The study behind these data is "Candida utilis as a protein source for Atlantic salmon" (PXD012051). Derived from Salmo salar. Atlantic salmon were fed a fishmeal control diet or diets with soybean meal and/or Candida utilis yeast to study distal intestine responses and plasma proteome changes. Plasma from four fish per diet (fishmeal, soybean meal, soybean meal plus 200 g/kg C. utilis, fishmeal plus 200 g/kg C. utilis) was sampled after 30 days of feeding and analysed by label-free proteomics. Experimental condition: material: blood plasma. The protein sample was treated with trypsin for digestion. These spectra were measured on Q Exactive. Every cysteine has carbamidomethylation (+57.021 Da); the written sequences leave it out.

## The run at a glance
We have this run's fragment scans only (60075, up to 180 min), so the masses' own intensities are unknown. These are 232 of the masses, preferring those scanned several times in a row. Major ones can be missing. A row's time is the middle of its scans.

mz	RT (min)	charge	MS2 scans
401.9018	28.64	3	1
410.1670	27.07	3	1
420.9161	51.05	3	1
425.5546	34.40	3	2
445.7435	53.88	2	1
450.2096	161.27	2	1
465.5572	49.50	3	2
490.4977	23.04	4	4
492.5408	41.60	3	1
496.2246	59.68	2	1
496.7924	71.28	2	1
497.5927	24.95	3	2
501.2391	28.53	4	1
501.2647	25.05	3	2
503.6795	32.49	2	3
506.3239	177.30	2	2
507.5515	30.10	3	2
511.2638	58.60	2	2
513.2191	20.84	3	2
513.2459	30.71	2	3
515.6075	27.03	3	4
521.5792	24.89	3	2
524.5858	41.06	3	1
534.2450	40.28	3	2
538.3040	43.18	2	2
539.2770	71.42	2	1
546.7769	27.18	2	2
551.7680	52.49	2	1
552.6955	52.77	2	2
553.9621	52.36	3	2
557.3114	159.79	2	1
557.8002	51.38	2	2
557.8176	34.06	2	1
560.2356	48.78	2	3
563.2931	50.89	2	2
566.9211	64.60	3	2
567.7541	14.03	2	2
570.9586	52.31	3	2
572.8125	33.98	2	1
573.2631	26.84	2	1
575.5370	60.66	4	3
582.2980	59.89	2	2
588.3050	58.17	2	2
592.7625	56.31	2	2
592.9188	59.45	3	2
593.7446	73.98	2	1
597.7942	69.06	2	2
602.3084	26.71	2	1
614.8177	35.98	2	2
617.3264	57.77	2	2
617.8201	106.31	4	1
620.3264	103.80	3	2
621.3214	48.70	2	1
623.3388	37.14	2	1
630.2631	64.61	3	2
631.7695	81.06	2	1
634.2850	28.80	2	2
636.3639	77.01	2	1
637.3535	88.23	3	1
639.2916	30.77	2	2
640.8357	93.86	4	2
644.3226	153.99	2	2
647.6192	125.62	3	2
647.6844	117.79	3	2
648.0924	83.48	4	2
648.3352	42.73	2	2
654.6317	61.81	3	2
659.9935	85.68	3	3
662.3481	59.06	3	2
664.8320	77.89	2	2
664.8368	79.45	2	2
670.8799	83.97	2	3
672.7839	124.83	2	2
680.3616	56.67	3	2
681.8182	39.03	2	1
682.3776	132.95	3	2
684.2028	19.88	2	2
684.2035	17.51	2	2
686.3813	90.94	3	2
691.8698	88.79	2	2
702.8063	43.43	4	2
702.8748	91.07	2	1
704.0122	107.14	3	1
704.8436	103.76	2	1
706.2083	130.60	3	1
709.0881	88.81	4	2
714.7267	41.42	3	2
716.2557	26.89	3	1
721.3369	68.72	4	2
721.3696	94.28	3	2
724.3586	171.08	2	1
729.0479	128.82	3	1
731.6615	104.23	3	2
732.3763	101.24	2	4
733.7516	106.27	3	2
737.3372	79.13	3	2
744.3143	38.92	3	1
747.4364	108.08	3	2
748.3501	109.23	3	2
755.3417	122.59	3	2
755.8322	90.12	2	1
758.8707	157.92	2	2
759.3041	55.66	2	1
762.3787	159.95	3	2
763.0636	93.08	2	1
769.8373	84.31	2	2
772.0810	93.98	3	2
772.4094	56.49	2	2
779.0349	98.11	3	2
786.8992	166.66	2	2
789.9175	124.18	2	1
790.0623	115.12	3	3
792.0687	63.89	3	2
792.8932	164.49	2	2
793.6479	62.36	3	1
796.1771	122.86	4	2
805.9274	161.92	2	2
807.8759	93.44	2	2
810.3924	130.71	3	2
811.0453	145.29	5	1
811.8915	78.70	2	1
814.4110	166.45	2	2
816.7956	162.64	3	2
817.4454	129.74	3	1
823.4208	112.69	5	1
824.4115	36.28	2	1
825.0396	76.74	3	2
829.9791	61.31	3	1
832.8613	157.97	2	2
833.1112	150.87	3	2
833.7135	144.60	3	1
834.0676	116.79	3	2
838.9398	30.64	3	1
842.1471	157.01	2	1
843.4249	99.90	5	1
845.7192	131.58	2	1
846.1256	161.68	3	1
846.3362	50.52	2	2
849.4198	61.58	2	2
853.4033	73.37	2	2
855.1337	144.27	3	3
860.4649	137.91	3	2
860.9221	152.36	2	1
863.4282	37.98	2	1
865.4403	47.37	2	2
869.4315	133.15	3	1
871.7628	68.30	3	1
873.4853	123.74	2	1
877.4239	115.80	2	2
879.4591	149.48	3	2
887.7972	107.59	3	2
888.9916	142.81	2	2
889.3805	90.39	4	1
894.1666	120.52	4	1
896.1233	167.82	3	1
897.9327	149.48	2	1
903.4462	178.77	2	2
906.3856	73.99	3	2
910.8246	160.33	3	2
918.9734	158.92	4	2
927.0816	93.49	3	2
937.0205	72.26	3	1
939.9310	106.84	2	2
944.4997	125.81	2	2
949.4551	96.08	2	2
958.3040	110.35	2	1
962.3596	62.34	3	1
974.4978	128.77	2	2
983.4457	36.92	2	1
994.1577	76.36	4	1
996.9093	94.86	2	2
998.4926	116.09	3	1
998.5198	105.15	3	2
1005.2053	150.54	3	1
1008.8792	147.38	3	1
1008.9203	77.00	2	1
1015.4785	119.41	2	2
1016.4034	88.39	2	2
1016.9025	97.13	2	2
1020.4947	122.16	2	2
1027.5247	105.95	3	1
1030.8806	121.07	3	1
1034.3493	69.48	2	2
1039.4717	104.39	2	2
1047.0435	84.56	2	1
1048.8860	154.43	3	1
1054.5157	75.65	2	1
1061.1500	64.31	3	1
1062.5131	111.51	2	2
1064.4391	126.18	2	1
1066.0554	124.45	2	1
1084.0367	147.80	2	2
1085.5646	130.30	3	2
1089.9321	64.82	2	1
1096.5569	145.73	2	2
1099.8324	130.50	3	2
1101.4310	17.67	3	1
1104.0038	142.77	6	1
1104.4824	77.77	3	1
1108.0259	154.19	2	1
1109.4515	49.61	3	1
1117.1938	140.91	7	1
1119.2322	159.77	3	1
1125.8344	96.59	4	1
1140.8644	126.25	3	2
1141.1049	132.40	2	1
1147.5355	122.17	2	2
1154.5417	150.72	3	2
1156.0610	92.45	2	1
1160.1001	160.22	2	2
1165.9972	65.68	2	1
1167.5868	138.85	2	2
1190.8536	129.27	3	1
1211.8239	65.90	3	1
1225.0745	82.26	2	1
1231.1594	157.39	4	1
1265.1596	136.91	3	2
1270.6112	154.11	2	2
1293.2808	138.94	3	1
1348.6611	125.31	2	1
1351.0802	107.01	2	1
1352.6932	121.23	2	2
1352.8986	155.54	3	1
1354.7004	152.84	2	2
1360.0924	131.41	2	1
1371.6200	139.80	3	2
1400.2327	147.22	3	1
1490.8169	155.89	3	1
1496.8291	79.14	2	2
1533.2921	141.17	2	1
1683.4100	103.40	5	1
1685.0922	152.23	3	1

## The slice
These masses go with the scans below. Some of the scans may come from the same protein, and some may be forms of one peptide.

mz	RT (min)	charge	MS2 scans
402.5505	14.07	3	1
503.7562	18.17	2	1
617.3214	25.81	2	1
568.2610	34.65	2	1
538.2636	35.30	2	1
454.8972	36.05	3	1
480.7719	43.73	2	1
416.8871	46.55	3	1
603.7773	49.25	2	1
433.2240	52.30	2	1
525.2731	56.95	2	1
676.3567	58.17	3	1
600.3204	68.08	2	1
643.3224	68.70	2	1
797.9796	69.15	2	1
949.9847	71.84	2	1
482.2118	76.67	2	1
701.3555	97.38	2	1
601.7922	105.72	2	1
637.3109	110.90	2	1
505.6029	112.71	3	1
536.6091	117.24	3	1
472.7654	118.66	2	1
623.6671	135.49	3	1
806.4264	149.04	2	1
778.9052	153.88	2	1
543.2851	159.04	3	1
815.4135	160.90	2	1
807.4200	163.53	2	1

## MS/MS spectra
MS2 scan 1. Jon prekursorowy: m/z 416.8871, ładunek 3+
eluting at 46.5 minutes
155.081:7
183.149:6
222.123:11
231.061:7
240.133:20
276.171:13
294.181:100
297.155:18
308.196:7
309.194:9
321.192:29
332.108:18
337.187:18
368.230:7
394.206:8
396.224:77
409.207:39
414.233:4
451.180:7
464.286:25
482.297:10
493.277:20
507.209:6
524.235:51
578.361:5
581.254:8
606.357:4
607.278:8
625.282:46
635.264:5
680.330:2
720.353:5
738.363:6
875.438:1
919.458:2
Fragment matches: y2 at 294.181; b4-H2O at 396.224; y4 at 524.235; y5 at 625.282; y3 at 409.207; b2-H2O at 240.133; b5-H2O at 493.277; int. TN[+0.9840]D at 332.108; y2-H2O at 276.171; int. N[+0.9840]D at 231.061; int. GP at 155.081; y4-NH3 at 507.209; y6 at 738.363; y6-H2O at 720.353; b4 at 414.233; b6-H2O at 606.357
Putative peptide: EKVGPLTN[+0.9840]DFK
Confidence: 0.98
Source protein: Apolipoprotein A-I (APOA1, B5XBH3)

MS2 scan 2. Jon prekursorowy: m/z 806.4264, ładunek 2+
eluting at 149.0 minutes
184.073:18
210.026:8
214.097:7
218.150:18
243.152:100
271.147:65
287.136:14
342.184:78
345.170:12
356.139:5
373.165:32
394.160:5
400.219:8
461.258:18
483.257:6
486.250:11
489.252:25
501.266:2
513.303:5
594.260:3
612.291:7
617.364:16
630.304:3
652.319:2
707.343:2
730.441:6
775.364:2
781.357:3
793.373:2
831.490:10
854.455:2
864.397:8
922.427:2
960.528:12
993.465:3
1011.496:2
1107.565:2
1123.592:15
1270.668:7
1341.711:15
Fragment matches: a2 at 243.152; b3 at 342.184; b2 at 271.147; b4 at 489.252; y2 at 218.150; a4 at 461.258; y6 at 617.364; y10 at 1123.592; y12 at 1341.711; int. SQA at 287.136; y9 at 960.528; y8 at 831.490; b7-H2O at 864.397; int. ISQA at 400.219; y11 at 1270.668; y7 at 730.441; int. YET at 394.160; y5-NH3 at 513.303; b6 at 781.357; b5 at 652.319
Putative peptide: [+26.0157]-LMAFYETISQAIKA
Confidence: 0.85
Source protein: Apolipoprotein A-I (APOA1, B5XBH3)

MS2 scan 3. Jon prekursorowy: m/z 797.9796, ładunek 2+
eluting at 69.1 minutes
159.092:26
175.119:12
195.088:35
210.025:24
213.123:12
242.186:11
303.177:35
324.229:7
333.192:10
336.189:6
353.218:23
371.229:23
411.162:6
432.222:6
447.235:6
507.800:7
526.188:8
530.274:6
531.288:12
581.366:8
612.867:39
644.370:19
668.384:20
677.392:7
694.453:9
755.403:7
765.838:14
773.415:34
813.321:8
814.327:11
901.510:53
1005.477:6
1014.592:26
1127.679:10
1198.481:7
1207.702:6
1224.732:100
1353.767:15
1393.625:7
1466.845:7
Fragment matches: y10 at 1224.732; y7 at 901.510; y10(2+) at 612.867; y2 at 303.177; y6 at 773.415; y8 at 1014.592; b3-H2O at 353.218; b3 at 371.229; y11-H2O(2+) at 668.384; y5 at 644.370; y11 at 1353.767; y4 at 531.288; y1 at 175.119; b2 at 242.186; y9 at 1127.679; b6 at 694.453; b5 at 581.366; int. PLI at 324.229; y8(2+) at 507.800; y11(2+) at 677.392; y6-H2O at 755.403; y12 at 1466.845; y10-NH3 at 1207.702; y3 at 432.222
Putative peptide: KLEPLIKEIVEQR
Confidence: 0.99
Source protein: Apolipoprotein A-I (APOA1, B5XBH3)

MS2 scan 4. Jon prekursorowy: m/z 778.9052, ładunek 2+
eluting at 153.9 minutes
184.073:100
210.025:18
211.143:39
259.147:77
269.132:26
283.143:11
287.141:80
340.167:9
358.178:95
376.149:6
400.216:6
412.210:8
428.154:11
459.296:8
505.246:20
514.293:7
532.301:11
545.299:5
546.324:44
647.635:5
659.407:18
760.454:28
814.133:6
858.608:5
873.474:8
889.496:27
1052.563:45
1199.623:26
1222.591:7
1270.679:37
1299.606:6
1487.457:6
Fragment matches: b3 at 358.178; b2 at 287.141; a2 at 259.147; y9 at 1052.563; y5 at 546.324; y7 at 760.454; y8 at 889.496; b2-H2O at 269.132; y10 at 1199.623; b4 at 505.246; y6 at 659.407; b3-H2O at 340.167; y4 at 459.296; int. ISQA at 400.216
Putative peptide: [+26.0157]-LM[+15.9949]AFYETISQAIK
Confidence: 0.85
Source protein: Apolipoprotein A-I (APOA1, B5XBH3)

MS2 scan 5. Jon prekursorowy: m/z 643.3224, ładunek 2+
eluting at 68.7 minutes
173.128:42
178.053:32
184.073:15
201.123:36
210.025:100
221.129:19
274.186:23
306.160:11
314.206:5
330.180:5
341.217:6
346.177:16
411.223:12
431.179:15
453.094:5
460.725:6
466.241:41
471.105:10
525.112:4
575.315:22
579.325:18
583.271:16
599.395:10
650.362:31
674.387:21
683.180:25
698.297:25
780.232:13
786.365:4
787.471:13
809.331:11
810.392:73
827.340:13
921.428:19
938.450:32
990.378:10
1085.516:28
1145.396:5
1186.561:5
Fragment matches: y7 at 810.392; a2 at 173.128; y4 at 466.241; b2 at 201.123; y8 at 938.450; y6 at 650.362; y9 at 1085.516; y8-NH3 at 921.428; y5 at 579.325; b3-H2O at 330.180; y10 at 1186.561
Putative peptide: VTFQCAIGYAR
Confidence: 0.99
Source protein: LOW QUALITY PROTEIN: C4b-binding protein alpha chain (LOC106572544, A0A1S3MGG2)

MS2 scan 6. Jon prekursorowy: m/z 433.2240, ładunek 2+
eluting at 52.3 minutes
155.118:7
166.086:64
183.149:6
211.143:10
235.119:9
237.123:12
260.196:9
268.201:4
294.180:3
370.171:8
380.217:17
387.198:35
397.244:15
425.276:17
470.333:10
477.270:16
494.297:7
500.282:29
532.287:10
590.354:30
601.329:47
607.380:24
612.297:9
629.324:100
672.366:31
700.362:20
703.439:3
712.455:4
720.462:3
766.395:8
Fragment matches: b5 at 629.324; y1 at 166.086; a5 at 601.329; b3 at 387.198; a6 at 672.366; b4 at 500.282; b6 at 700.362; y2 at 237.123; b5-NH3 at 612.297; b3-NH3 at 370.171
Putative peptide: RTELEAF
Confidence: 0.95
Source protein: Apolipoprotein A-I (APOA1, B5XBH3)

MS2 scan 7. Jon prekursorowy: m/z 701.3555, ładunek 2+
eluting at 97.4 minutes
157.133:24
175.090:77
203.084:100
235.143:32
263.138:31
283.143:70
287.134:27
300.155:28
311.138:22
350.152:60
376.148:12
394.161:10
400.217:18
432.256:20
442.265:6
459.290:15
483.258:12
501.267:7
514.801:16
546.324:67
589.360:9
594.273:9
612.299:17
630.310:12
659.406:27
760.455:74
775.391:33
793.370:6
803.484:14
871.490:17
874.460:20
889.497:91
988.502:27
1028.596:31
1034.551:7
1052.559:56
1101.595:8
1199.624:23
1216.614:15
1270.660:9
Compared with scan 4, the neutral mass is about 155.10 Da lighter. The peaks in common include that scan's y4, y5, y6, y7, y8, y9 and y10. Moved by the same mass: scan 4's b3 to 203.084 (b2 here), b4 to 350.152 (b3 here).
Fragment matches: b2 at 203.084; y8 at 889.497; a2 at 175.090; y7 at 760.455; int. FY-CO at 283.143; y5 at 546.324; b3 at 350.152; y9 at 1052.559; y6 at 659.406; int. SQA at 287.134; y10 at 1199.624; int. FY at 311.138; int. ISQA at 400.217; y8-H2O at 871.490; y4 at 459.290; int. YET-H2O at 376.148; int. YET at 394.161; y11 at 1270.660; y9-H2O at 1034.551; y4-NH3 at 442.265
Putative peptide: MAFYETISQAIK
Confidence: 0.99
Source protein: Apolipoprotein A-I (APOA1, B5XBH3)

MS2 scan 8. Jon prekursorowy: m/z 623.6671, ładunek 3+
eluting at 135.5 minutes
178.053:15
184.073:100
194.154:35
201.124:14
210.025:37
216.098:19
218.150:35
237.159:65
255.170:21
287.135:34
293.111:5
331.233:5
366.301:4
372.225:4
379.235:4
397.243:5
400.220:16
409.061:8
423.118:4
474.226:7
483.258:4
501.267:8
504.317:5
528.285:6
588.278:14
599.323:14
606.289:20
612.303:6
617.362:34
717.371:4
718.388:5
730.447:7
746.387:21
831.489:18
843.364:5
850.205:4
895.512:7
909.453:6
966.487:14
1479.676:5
Against scan 2, the neutral mass is about 257.14 Da heavier. The peaks in common include scan 2's y2, y6, y7 and y8. Shifted by that mass: scan 2's b2 to 528.285 (b4 here), b3 to 599.323 (b5 here), b4 to 746.387 (b6 here), b5 to 909.453 (b7 here).
Fragment matches: y2 at 218.150; int. SQA at 287.135; y6 at 617.362; b6 at 746.387; y8 at 831.489; int. ISQA at 400.220; b5 at 599.323; y2-NH3 at 201.124; y7 at 730.447; b7 at 909.453; b4 at 528.285; b3 at 397.243; y3 at 331.233; b3-H2O at 379.235
Putative peptide: [+26.0157]-EKLMAFYETISQAIKA
Confidence: 0.85
Source protein: Apolipoprotein A-I (APOA1, B5XBH3)

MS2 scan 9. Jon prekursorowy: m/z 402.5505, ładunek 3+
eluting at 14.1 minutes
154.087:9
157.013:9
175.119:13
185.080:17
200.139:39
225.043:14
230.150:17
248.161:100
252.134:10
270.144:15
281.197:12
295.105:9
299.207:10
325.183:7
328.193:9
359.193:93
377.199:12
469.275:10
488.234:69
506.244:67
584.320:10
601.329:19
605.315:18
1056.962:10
Fragment matches: y2 at 248.161; y3-H2O at 359.193; y4-H2O at 488.234; y4 at 506.244; b2 at 200.139; b6 at 601.329; y5 at 605.315; y2-H2O at 230.150; y3 at 377.199; b3-H2O at 281.197; b3 at 299.207; b5-H2O at 469.275
Putative peptide: AKVSTNVEETK
Confidence: 0.99
Source protein: Apolipoprotein A-I (APOA1, B5XBH3)

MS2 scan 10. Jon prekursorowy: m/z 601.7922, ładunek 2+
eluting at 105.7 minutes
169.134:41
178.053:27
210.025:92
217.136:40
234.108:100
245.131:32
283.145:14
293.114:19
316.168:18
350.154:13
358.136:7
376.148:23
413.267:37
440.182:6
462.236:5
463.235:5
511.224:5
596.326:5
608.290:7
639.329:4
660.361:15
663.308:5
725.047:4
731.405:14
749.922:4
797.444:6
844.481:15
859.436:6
Fragment matches: y2 at 234.108; a2 at 217.136; b2 at 245.131; b3 at 316.168; int. MAF at 350.154; b5-H2O at 608.290; int. FYE at 440.182; b4 at 463.235
Putative peptide: LMAFYETISQ
Confidence: 0.75
Source protein: Apolipoprotein A-I (APOA1, B5XBH3), if the peptide is right

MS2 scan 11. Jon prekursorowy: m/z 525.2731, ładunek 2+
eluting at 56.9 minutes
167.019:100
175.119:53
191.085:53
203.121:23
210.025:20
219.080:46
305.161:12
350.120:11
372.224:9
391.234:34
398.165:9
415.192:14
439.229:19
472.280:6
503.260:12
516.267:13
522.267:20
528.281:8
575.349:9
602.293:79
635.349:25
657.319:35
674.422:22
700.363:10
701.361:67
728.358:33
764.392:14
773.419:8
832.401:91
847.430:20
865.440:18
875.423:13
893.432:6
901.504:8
Fragment matches: y1 at 175.119; b5 at 657.319; b6 at 728.358; y5 at 635.349; y4 at 522.267; y7-H2O at 847.430; y7 at 865.440; b3 at 415.192; y6 at 764.392; b7 at 875.423; prec-H2O(2+) at 516.267; y2-NH3 at 305.161; a6 at 700.363; b3-NH3 at 398.165; b4 at 528.281
Putative peptide: [+27.9949]-RTELEAFR
Confidence: 0.85
Source protein: Apolipoprotein A-I (APOA1, B5XBH3)

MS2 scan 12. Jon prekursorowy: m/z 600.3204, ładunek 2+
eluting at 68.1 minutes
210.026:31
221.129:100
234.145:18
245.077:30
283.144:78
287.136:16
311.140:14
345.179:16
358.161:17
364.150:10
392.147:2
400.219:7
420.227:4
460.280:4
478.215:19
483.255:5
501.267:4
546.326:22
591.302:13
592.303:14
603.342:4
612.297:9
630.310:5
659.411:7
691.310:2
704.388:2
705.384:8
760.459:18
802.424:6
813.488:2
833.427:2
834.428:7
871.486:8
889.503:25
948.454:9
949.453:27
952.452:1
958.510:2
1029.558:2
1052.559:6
Compared with scan 7, the neutral mass is about 202.07 Da lighter. Recurring here: scan 7's y5, y6, y7, y8 and y9.
Fragment matches: a2 at 283.144; y8 at 889.503; y5 at 546.326; y7 at 760.459; int. SQA at 287.136; b2 at 311.140; y8-H2O at 871.486; y6 at 659.411; int. ISQA at 400.219; y9 at 1052.559
Putative peptide: FYETISQAIK
Confidence: 0.99
Source protein: Apolipoprotein A-I (APOA1, B5XBH3)

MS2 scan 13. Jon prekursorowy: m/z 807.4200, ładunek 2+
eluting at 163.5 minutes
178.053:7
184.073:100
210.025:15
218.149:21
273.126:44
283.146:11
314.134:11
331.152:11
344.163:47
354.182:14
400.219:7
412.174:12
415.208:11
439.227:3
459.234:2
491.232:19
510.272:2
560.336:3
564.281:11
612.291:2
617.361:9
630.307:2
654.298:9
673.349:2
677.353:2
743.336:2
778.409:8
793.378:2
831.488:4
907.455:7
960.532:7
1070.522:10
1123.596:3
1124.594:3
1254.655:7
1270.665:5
Relative to scan 2, the neutral mass is about 1.99 Da heavier. Shared peaks include that scan's y2, y6, y8, y9, y10 and y11. Shifted by that mass: that scan's b2 to 273.126, b3 to 344.163, b4 to 491.232, b5 to 654.298.
Fragment matches: b3 at 344.163; b2 at 273.126; y2 at 218.149; b4 at 491.232; y6 at 617.361; b5 at 654.298; int. ISQA at 400.219; y9 at 960.532; y11 at 1270.665; y8 at 831.488; y10 isotope at 1124.594; y10 at 1123.596
Putative peptide: [+27.9949]-LMAFYETISQAIKA
Confidence: 0.90
Source protein: Apolipoprotein A-I (APOA1, B5XBH3)

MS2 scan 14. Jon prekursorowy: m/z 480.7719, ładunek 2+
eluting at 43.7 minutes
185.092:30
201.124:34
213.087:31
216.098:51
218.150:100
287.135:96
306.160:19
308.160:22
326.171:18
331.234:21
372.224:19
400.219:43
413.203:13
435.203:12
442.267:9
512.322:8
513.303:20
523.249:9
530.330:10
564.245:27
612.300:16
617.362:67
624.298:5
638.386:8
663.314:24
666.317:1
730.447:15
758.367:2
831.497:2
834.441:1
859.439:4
Relative to scan 2, the neutral mass is about 651.31 Da lighter. Recurring here: scan 2's y2, y6, y7 and y8.
Fragment matches: y2 at 218.150; int. SQA at 287.135; y6 at 617.362; int. SQ at 216.098; int. ISQA at 400.219; y2-NH3 at 201.124; b2-H2O at 213.087; y3 at 331.234; y5-NH3 at 513.303; b3-H2O at 326.171; b6-H2O at 612.300; y7 at 730.447; b4-H2O at 413.203; y5 at 530.330; y8 at 831.497
Putative peptide: ETISQAIKA
Confidence: 0.99
Source protein: Apolipoprotein A-I (APOA1, B5XBH3)

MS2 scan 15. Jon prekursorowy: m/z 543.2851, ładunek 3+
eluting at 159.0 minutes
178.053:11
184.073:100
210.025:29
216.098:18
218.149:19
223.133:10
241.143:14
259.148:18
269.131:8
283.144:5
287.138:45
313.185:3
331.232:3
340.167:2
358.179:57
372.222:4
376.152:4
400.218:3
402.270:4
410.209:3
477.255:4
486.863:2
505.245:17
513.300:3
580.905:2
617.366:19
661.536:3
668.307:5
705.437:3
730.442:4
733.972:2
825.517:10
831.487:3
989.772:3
Relative to scan 13, this peptide measures about 14.01 Da heavier. Shared peaks include that scan's y2, y6 and y8. Shifted by that mass: that scan's b2 to 287.138, b3 to 358.179, b4 to 505.245, b5 to 668.307.
Fragment matches: b3 at 358.179; b2 at 287.138; y2 at 218.149; y6 at 617.366; int. SQ at 216.098; a2 at 259.148; b4 at 505.245; b2-H2O at 269.131; b5 at 668.307; y4 at 402.270; y7 at 730.442; y3 at 331.232; int. ISQA at 400.218; y5-NH3 at 513.300; int. QAI at 313.185; y8 at 831.487; b3-H2O at 340.167
Putative peptide: [+42.0106]-LMAFYETISQAIKA
Confidence: 0.90
Source protein: Apolipoprotein A-I (APOA1, B5XBH3)

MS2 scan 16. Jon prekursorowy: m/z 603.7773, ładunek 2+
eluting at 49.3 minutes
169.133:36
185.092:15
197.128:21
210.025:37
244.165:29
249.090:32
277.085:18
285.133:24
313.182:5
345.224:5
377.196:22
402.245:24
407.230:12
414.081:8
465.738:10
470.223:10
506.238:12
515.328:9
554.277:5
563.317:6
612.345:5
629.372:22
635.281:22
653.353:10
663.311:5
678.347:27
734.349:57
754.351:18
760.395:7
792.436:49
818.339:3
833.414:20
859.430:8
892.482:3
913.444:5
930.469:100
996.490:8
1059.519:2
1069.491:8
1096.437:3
Fragment matches: y8 at 930.469; y6 at 734.349; int. PV-CO at 169.133; a2 at 249.090; y3 at 377.196; y5 at 635.281; int. PV at 197.128; y7 at 833.414; b2 at 277.085; y4 at 506.238; y8(2+) at 465.738; int. PVVEE at 554.277; y8-NH3 at 913.444; y9 at 1059.519
Putative peptide: M[+15.9949]EPVVEEMRA
Confidence: 0.99
Source protein: Apolipoprotein A-I (APOA1, B5XBH3)

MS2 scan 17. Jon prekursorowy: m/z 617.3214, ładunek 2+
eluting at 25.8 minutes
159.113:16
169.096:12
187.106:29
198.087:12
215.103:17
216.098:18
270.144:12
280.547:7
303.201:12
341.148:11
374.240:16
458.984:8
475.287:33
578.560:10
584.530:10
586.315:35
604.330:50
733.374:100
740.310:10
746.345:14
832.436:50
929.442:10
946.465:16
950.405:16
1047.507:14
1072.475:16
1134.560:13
Fragment matches: y6 at 733.374; y7 at 832.436; y5 at 604.330; y5-H2O at 586.315; y4 at 475.287; b2 at 187.106; int. TN at 216.098; y3 at 374.240; a2 at 159.113; y10 at 1134.560; b3-H2O at 270.144; int. TN-H2O at 198.087; b2-H2O at 169.096
Putative peptide: VSTNVEETK[+27.9949]AK
Confidence: 0.50
Alternatives: VSTNVEETKAK[+27.9949] [0.40]
Positional isomers that this scan does not fully resolve.
Source protein: Apolipoprotein A-I (APOA1, B5XBH3)

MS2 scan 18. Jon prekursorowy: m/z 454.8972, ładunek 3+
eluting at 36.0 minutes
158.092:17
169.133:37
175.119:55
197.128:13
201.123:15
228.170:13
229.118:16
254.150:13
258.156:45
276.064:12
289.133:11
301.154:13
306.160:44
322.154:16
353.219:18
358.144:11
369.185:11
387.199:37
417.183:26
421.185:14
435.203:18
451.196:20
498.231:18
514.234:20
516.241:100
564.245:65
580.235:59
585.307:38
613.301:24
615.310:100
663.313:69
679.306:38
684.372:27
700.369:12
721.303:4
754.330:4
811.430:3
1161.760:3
Fragment matches: y5 at 663.313; y4 at 564.245; y1 at 175.119; y2 at 306.160; y3 at 435.203; y1-NH3 at 158.092; b5(2+) at 301.154; b2 at 228.170; b6 at 700.369; y2-NH3 at 289.133
Putative peptide: VKM[+15.9949]EPVVEEMR
Confidence: 0.98
Source protein: Apolipoprotein A-I (APOA1, B5XBH3)

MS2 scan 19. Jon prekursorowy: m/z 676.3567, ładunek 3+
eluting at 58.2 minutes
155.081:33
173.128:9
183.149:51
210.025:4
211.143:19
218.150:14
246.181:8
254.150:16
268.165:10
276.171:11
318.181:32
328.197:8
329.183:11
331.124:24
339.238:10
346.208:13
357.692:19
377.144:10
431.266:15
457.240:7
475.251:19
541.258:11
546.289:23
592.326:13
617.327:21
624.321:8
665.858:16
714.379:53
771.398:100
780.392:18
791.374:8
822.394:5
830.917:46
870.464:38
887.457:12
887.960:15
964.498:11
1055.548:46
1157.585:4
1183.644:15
Fragment matches: y8 at 771.398; y7 at 714.379; int. PL-CO at 183.149; y11 at 1055.548; y16(2+) at 830.917; y9 at 870.464; int. GP at 155.081; int. TND at 331.124; y5 at 546.289; y6 at 617.327; y4 at 475.251; int. PL at 211.143; y7(2+) at 357.692; y15(2+) at 780.392; y13(2+) at 665.858; b3 at 254.150; y17(2+) isotope at 887.960; y12 at 1183.644; y2 at 218.150; y3 at 346.208; y12(2+) at 592.326; y17(2+) at 887.457; y3-NH3 at 329.183; int. PLTND at 541.258; y19(2+) at 964.498; int. FK at 276.171; int. GPL at 268.165; int. NDF at 377.144; y3-H2O at 328.197; y4-H2O at 457.240; b11 at 1157.585
Putative peptide: VGPLTNDFKGQVGPAAEQAK
Confidence: 0.99
Source protein: Apolipoprotein A-I (APOA1, B5XBH3)

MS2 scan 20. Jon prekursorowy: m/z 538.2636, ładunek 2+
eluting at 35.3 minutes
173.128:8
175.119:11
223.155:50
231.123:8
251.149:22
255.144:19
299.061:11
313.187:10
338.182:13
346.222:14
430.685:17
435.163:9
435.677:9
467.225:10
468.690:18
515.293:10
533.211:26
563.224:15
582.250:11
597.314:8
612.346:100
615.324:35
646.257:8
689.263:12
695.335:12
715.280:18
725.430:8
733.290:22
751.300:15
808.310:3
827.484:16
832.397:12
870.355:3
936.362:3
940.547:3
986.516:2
Fragment matches: y2 at 338.182; y6 at 832.397; y5 at 695.335; y4 at 582.250; y1 at 175.119; y3 at 467.225
Putative peptide: DKHIDEYR
Confidence: 0.90
Source protein: Apolipoprotein A-I (APOA1, B5XBH3)

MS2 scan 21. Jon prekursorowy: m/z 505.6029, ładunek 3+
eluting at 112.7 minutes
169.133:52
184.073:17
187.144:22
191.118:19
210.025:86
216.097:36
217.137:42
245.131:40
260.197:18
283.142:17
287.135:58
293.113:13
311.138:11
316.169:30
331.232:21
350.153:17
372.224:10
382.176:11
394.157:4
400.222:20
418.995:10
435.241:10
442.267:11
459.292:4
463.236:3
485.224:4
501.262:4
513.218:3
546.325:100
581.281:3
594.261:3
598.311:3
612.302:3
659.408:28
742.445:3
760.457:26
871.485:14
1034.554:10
Against scan 7, the neutral mass is about 113.09 Da heavier. Shared peaks include scan 7's y4, y5, y6 and y7. Shifted by that mass: scan 7's b2 to 316.169 (b3 here), b3 to 463.236 (b4 here).
Fragment matches: y5 at 546.325; int. SQA at 287.135; a2 at 217.137; b2 at 245.131; int. SQ at 216.097; b3 at 316.169; y6 at 659.408; y7 at 760.457; y3 at 331.232; int. ISQA at 400.222; y2 at 260.197; int. MAF at 350.153; int. FY-CO at 283.142; y8-H2O at 871.485; int. YE at 293.113; y4-NH3 at 442.267; int. FY at 311.138; int. AFY at 382.176; y9-H2O at 1034.554; a4 at 435.241; y4 at 459.292; int. YET at 394.157; y7-H2O at 742.445; int. MAFY at 513.218; b4 at 463.236
Putative peptide: LMAFYETISQAIK
Confidence: 0.99
Source protein: Apolipoprotein A-I (APOA1, B5XBH3)

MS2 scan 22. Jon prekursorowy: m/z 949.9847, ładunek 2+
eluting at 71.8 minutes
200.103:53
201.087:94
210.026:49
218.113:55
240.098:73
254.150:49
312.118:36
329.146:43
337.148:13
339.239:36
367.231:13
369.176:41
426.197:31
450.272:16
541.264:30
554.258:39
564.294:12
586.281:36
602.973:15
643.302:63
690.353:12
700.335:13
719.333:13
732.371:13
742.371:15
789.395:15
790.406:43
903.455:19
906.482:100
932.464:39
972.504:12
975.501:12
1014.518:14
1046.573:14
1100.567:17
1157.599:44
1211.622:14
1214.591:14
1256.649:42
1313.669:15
Relative to scan 19, the neutral mass is about 128.09 Da lighter. Recurring here: that scan's b3 and b11. Shifted by that mass: that scan's y3 to 218.113 (y2 here), y7 to 586.281 (y6 here), y8 to 643.302 (y7 here), y9 to 742.371 (y8 here).
Fragment matches: y2-NH3 at 201.087; y7 at 643.302; y2 at 218.113; y2-H2O at 200.103; b3 at 254.150; b11 at 1157.599; y3-H2O at 329.146; b12 at 1256.649; int. PAAE at 369.176; a4 at 339.239; y6 at 586.281; b5-H2O at 450.272; y8 at 742.371; b13 at 1313.669; b4 at 367.231; b9 at 972.504
Putative peptide: VGPLTNDFKGQVGPAAEQA
Confidence: 0.90
Source protein: Apolipoprotein A-I (APOA1, B5XBH3)

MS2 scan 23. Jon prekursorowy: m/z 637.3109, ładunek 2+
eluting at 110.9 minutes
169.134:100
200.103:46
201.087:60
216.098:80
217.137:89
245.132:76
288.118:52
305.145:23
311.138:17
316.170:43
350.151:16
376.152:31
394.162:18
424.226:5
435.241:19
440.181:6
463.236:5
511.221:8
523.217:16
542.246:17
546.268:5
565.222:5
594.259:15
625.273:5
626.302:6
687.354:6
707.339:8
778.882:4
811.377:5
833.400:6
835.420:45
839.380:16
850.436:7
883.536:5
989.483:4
Compared with scan 21, the neutral mass is about 241.18 Da lighter. Recurring here: that scan's b2, b3 and b4. Moved by the same mass: scan 21's y5 to 305.145 (y3 here).
Fragment matches: a2 at 217.137; int. SQ at 216.098; b2 at 245.132; y2-NH3 at 201.087; y3-NH3 at 288.118; y2-H2O at 200.103; b3 at 316.170; int. YET-H2O at 376.152; y3 at 305.145; a4 at 435.241; int. YET at 394.162; int. FY at 311.138; int. MAF at 350.151; int. AFYE at 511.221; int. FYE at 440.181; b5 at 626.302; y7 at 811.377; b4 at 463.236
Putative peptide: LMAFYETISQA
Confidence: 0.99
Source protein: Apolipoprotein A-I (APOA1, B5XBH3)

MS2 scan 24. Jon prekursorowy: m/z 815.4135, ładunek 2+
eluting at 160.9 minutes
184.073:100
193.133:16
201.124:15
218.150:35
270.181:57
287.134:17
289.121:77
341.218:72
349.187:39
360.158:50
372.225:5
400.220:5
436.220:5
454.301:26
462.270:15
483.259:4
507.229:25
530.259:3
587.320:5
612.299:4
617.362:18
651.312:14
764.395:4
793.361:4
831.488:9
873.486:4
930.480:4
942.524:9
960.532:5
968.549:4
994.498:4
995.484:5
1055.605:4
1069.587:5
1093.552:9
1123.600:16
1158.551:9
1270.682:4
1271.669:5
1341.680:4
Against scan 13, the neutral mass is about 15.99 Da heavier. Shared peaks include that scan's y2, y6, y8, y9, y10 and y11. Shifted by that mass: that scan's b2 to 289.121, b3 to 360.158, b4 to 507.229.
Fragment matches: b2 at 289.121; b3 at 360.158; y2 at 218.150; b4 at 507.229; y6 at 617.362; int. SQA at 287.134; y10 at 1123.600; y2-NH3 at 201.124; y9-H2O at 942.524; y8 at 831.488; y9 at 960.532; int. ISQA at 400.220; y12 at 1341.680; y11 at 1270.682
Putative peptide: [+27.9949]-LM[+15.9949]AFYETISQAIKA
Confidence: 0.90
Source protein: Apolipoprotein A-I (APOA1, B5XBH3)

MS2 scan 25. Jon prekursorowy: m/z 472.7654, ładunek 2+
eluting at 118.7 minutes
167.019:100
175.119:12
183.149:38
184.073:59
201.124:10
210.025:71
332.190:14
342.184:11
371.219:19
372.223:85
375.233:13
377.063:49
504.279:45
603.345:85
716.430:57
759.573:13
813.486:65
Fragment matches: y5 at 603.345; y7 at 813.486; y6 at 716.430; y4 at 504.279; y3 at 375.233; y1 at 175.119; b3 at 342.184
Putative peptide: MPIVETVR
Confidence: 0.99
Source protein: Apolipoprotein A-I (APOA1, B5XBH3)

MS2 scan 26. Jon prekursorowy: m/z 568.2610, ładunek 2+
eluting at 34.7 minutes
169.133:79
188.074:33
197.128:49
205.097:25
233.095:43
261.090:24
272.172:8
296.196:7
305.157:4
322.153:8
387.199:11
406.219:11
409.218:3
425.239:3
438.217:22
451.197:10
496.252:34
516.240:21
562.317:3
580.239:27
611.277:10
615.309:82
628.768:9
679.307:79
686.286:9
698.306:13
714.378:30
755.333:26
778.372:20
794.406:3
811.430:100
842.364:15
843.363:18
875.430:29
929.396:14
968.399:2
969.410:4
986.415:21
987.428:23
Fragment matches: y7-CH4SO at 811.430; y5-CH4SO at 615.309; y5 at 679.307; a2 at 233.095; y6-CH4SO at 714.378; y7 at 875.430; y4 at 580.239; b2 at 261.090; y7(2+) at 438.217; y4-CH4SO at 516.240; y6 at 778.372; y7-CH4SO(2+) at 406.219; y3-CH4SO at 387.199; y3 at 451.197; y2 at 322.153; int. PVV at 296.196; int. EPVV at 425.239
Putative peptide: MEPVVEEM[+15.9949]R
Confidence: 0.99
Source protein: Apolipoprotein A-I (APOA1, B5XBH3)
Probable co-eluting peptide: FGSSGSDSSFR (2+, m/z 567.25): b2 at 205.097; y3 at 409.218; y4 at 496.252; y5 at 611.277; y6 at 698.306; y7 at 755.333; y8 at 842.364; y9 at 929.396; y10 at 986.415

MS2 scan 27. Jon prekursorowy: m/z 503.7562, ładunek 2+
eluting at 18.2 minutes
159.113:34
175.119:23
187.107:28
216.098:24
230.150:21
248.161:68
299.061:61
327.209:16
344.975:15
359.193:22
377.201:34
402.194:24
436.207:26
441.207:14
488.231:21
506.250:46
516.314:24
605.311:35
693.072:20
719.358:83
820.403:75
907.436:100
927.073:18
Relative to scan 9, the neutral mass is about 199.13 Da lighter. The peaks in common include that scan's y2, y3, y4 and y5. Moved by the same mass: scan 9's b6 to 402.194 (b4 here).
Fragment matches: y8 at 907.436; y6 at 719.358; y7 at 820.403; y2 at 248.161; y4 at 506.250; y5 at 605.311; a2 at 159.113; y3 at 377.201; b2 at 187.107; int. TN at 216.098; b4 at 402.194; y3-H2O at 359.193; y2-H2O at 230.150; y4-H2O at 488.231
Putative peptide: VSTNVEETK
Confidence: 0.99
Source protein: Apolipoprotein A-I (APOA1, B5XBH3)

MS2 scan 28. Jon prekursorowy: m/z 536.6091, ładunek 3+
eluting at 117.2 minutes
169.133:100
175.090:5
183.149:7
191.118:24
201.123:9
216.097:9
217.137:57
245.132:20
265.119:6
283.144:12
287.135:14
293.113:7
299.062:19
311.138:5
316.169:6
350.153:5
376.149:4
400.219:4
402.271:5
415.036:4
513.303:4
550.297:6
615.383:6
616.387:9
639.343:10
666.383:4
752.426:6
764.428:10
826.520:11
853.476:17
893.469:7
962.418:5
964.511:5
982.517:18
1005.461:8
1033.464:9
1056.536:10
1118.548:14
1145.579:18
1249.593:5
Fragment matches: no ion series assigned
Putative peptide: none found

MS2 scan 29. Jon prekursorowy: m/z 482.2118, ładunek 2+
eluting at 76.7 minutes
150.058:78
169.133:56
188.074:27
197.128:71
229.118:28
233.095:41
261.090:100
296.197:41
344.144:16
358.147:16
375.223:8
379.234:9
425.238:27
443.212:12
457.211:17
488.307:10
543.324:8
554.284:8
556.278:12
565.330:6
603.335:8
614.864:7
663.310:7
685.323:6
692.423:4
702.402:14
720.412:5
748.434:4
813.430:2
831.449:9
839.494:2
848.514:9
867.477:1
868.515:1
Fragment matches: b2 at 261.090; y1 at 150.058; int. PV at 197.128; int. PV-CO at 169.133; a2 at 233.095; int. PVV at 296.197; int. VE at 229.118; int. EPVV at 425.238; b4 at 457.211; b5 at 556.278; int. PVVEE at 554.284; b6 at 685.323
Putative peptide: MEPVVEEM
Confidence: 0.99
Source protein: Apolipoprotein A-I (APOA1, B5XBH3)

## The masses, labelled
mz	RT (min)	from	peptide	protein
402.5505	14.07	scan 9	AKVSTNVEETK	APOA1
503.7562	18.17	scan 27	VSTNVEETK	APOA1
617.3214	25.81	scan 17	VSTNVEETK[+27.9949]AK (site uncertain)	APOA1
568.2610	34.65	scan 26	MEPVVEEM[+15.9949]R	APOA1
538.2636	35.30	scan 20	DKHIDEYR	APOA1
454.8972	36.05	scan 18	VKM[+15.9949]EPVVEEMR	APOA1
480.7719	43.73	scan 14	ETISQAIKA	APOA1
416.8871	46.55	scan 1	EKVGPLTN[+0.9840]DFK	APOA1
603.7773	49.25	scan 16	M[+15.9949]EPVVEEMRA	APOA1
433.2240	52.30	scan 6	RTELEAF	APOA1
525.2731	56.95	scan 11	[+27.9949]-RTELEAFR	APOA1
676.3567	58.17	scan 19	VGPLTNDFKGQVGPAAEQAK	APOA1
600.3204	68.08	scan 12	FYETISQAIK	APOA1
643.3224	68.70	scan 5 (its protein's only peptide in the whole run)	VTFQCAIGYAR	LOW QUALITY PROTEIN: C4b-binding protein alpha chain (A0A1S3MGG2) (rests on one peptide)
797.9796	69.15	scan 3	KLEPLIKEIVEQR	APOA1
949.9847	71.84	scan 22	VGPLTNDFKGQVGPAAEQA	APOA1
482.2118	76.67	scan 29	MEPVVEEM	APOA1
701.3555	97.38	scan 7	MAFYETISQAIK	APOA1
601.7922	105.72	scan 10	LMAFYETISQ (uncertain)	APOA1, if the peptide is right
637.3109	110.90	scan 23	LMAFYETISQA	APOA1
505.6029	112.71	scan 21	LMAFYETISQAIK	APOA1
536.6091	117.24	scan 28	not assigned	-
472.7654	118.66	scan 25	MPIVETVR	APOA1
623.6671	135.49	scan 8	[+26.0157]-EKLMAFYETISQAIKA	APOA1
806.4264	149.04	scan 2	[+26.0157]-LMAFYETISQAIKA	APOA1
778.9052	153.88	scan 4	[+26.0157]-LM[+15.9949]AFYETISQAIK	APOA1
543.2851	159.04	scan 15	[+42.0106]-LMAFYETISQAIKA	APOA1
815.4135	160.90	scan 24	[+27.9949]-LM[+15.9949]AFYETISQAIKA	APOA1
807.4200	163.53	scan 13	[+27.9949]-LMAFYETISQAIKA	APOA1

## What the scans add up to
- Scans 1, 2, 3, 4, 6, 7, 8, 9, 11, 12, 13, 14, 15, 16, 17, 18, 19, 20, 21, 22, 23, 24, 25, 26, 27 and 29: 22 peptides of Apolipoprotein A-I (APOA1, B5XBH3). These scans cover residues 129-136, 138-182, 184-191 and 225-262 of its 262 residues. Scan 10 may belong here too.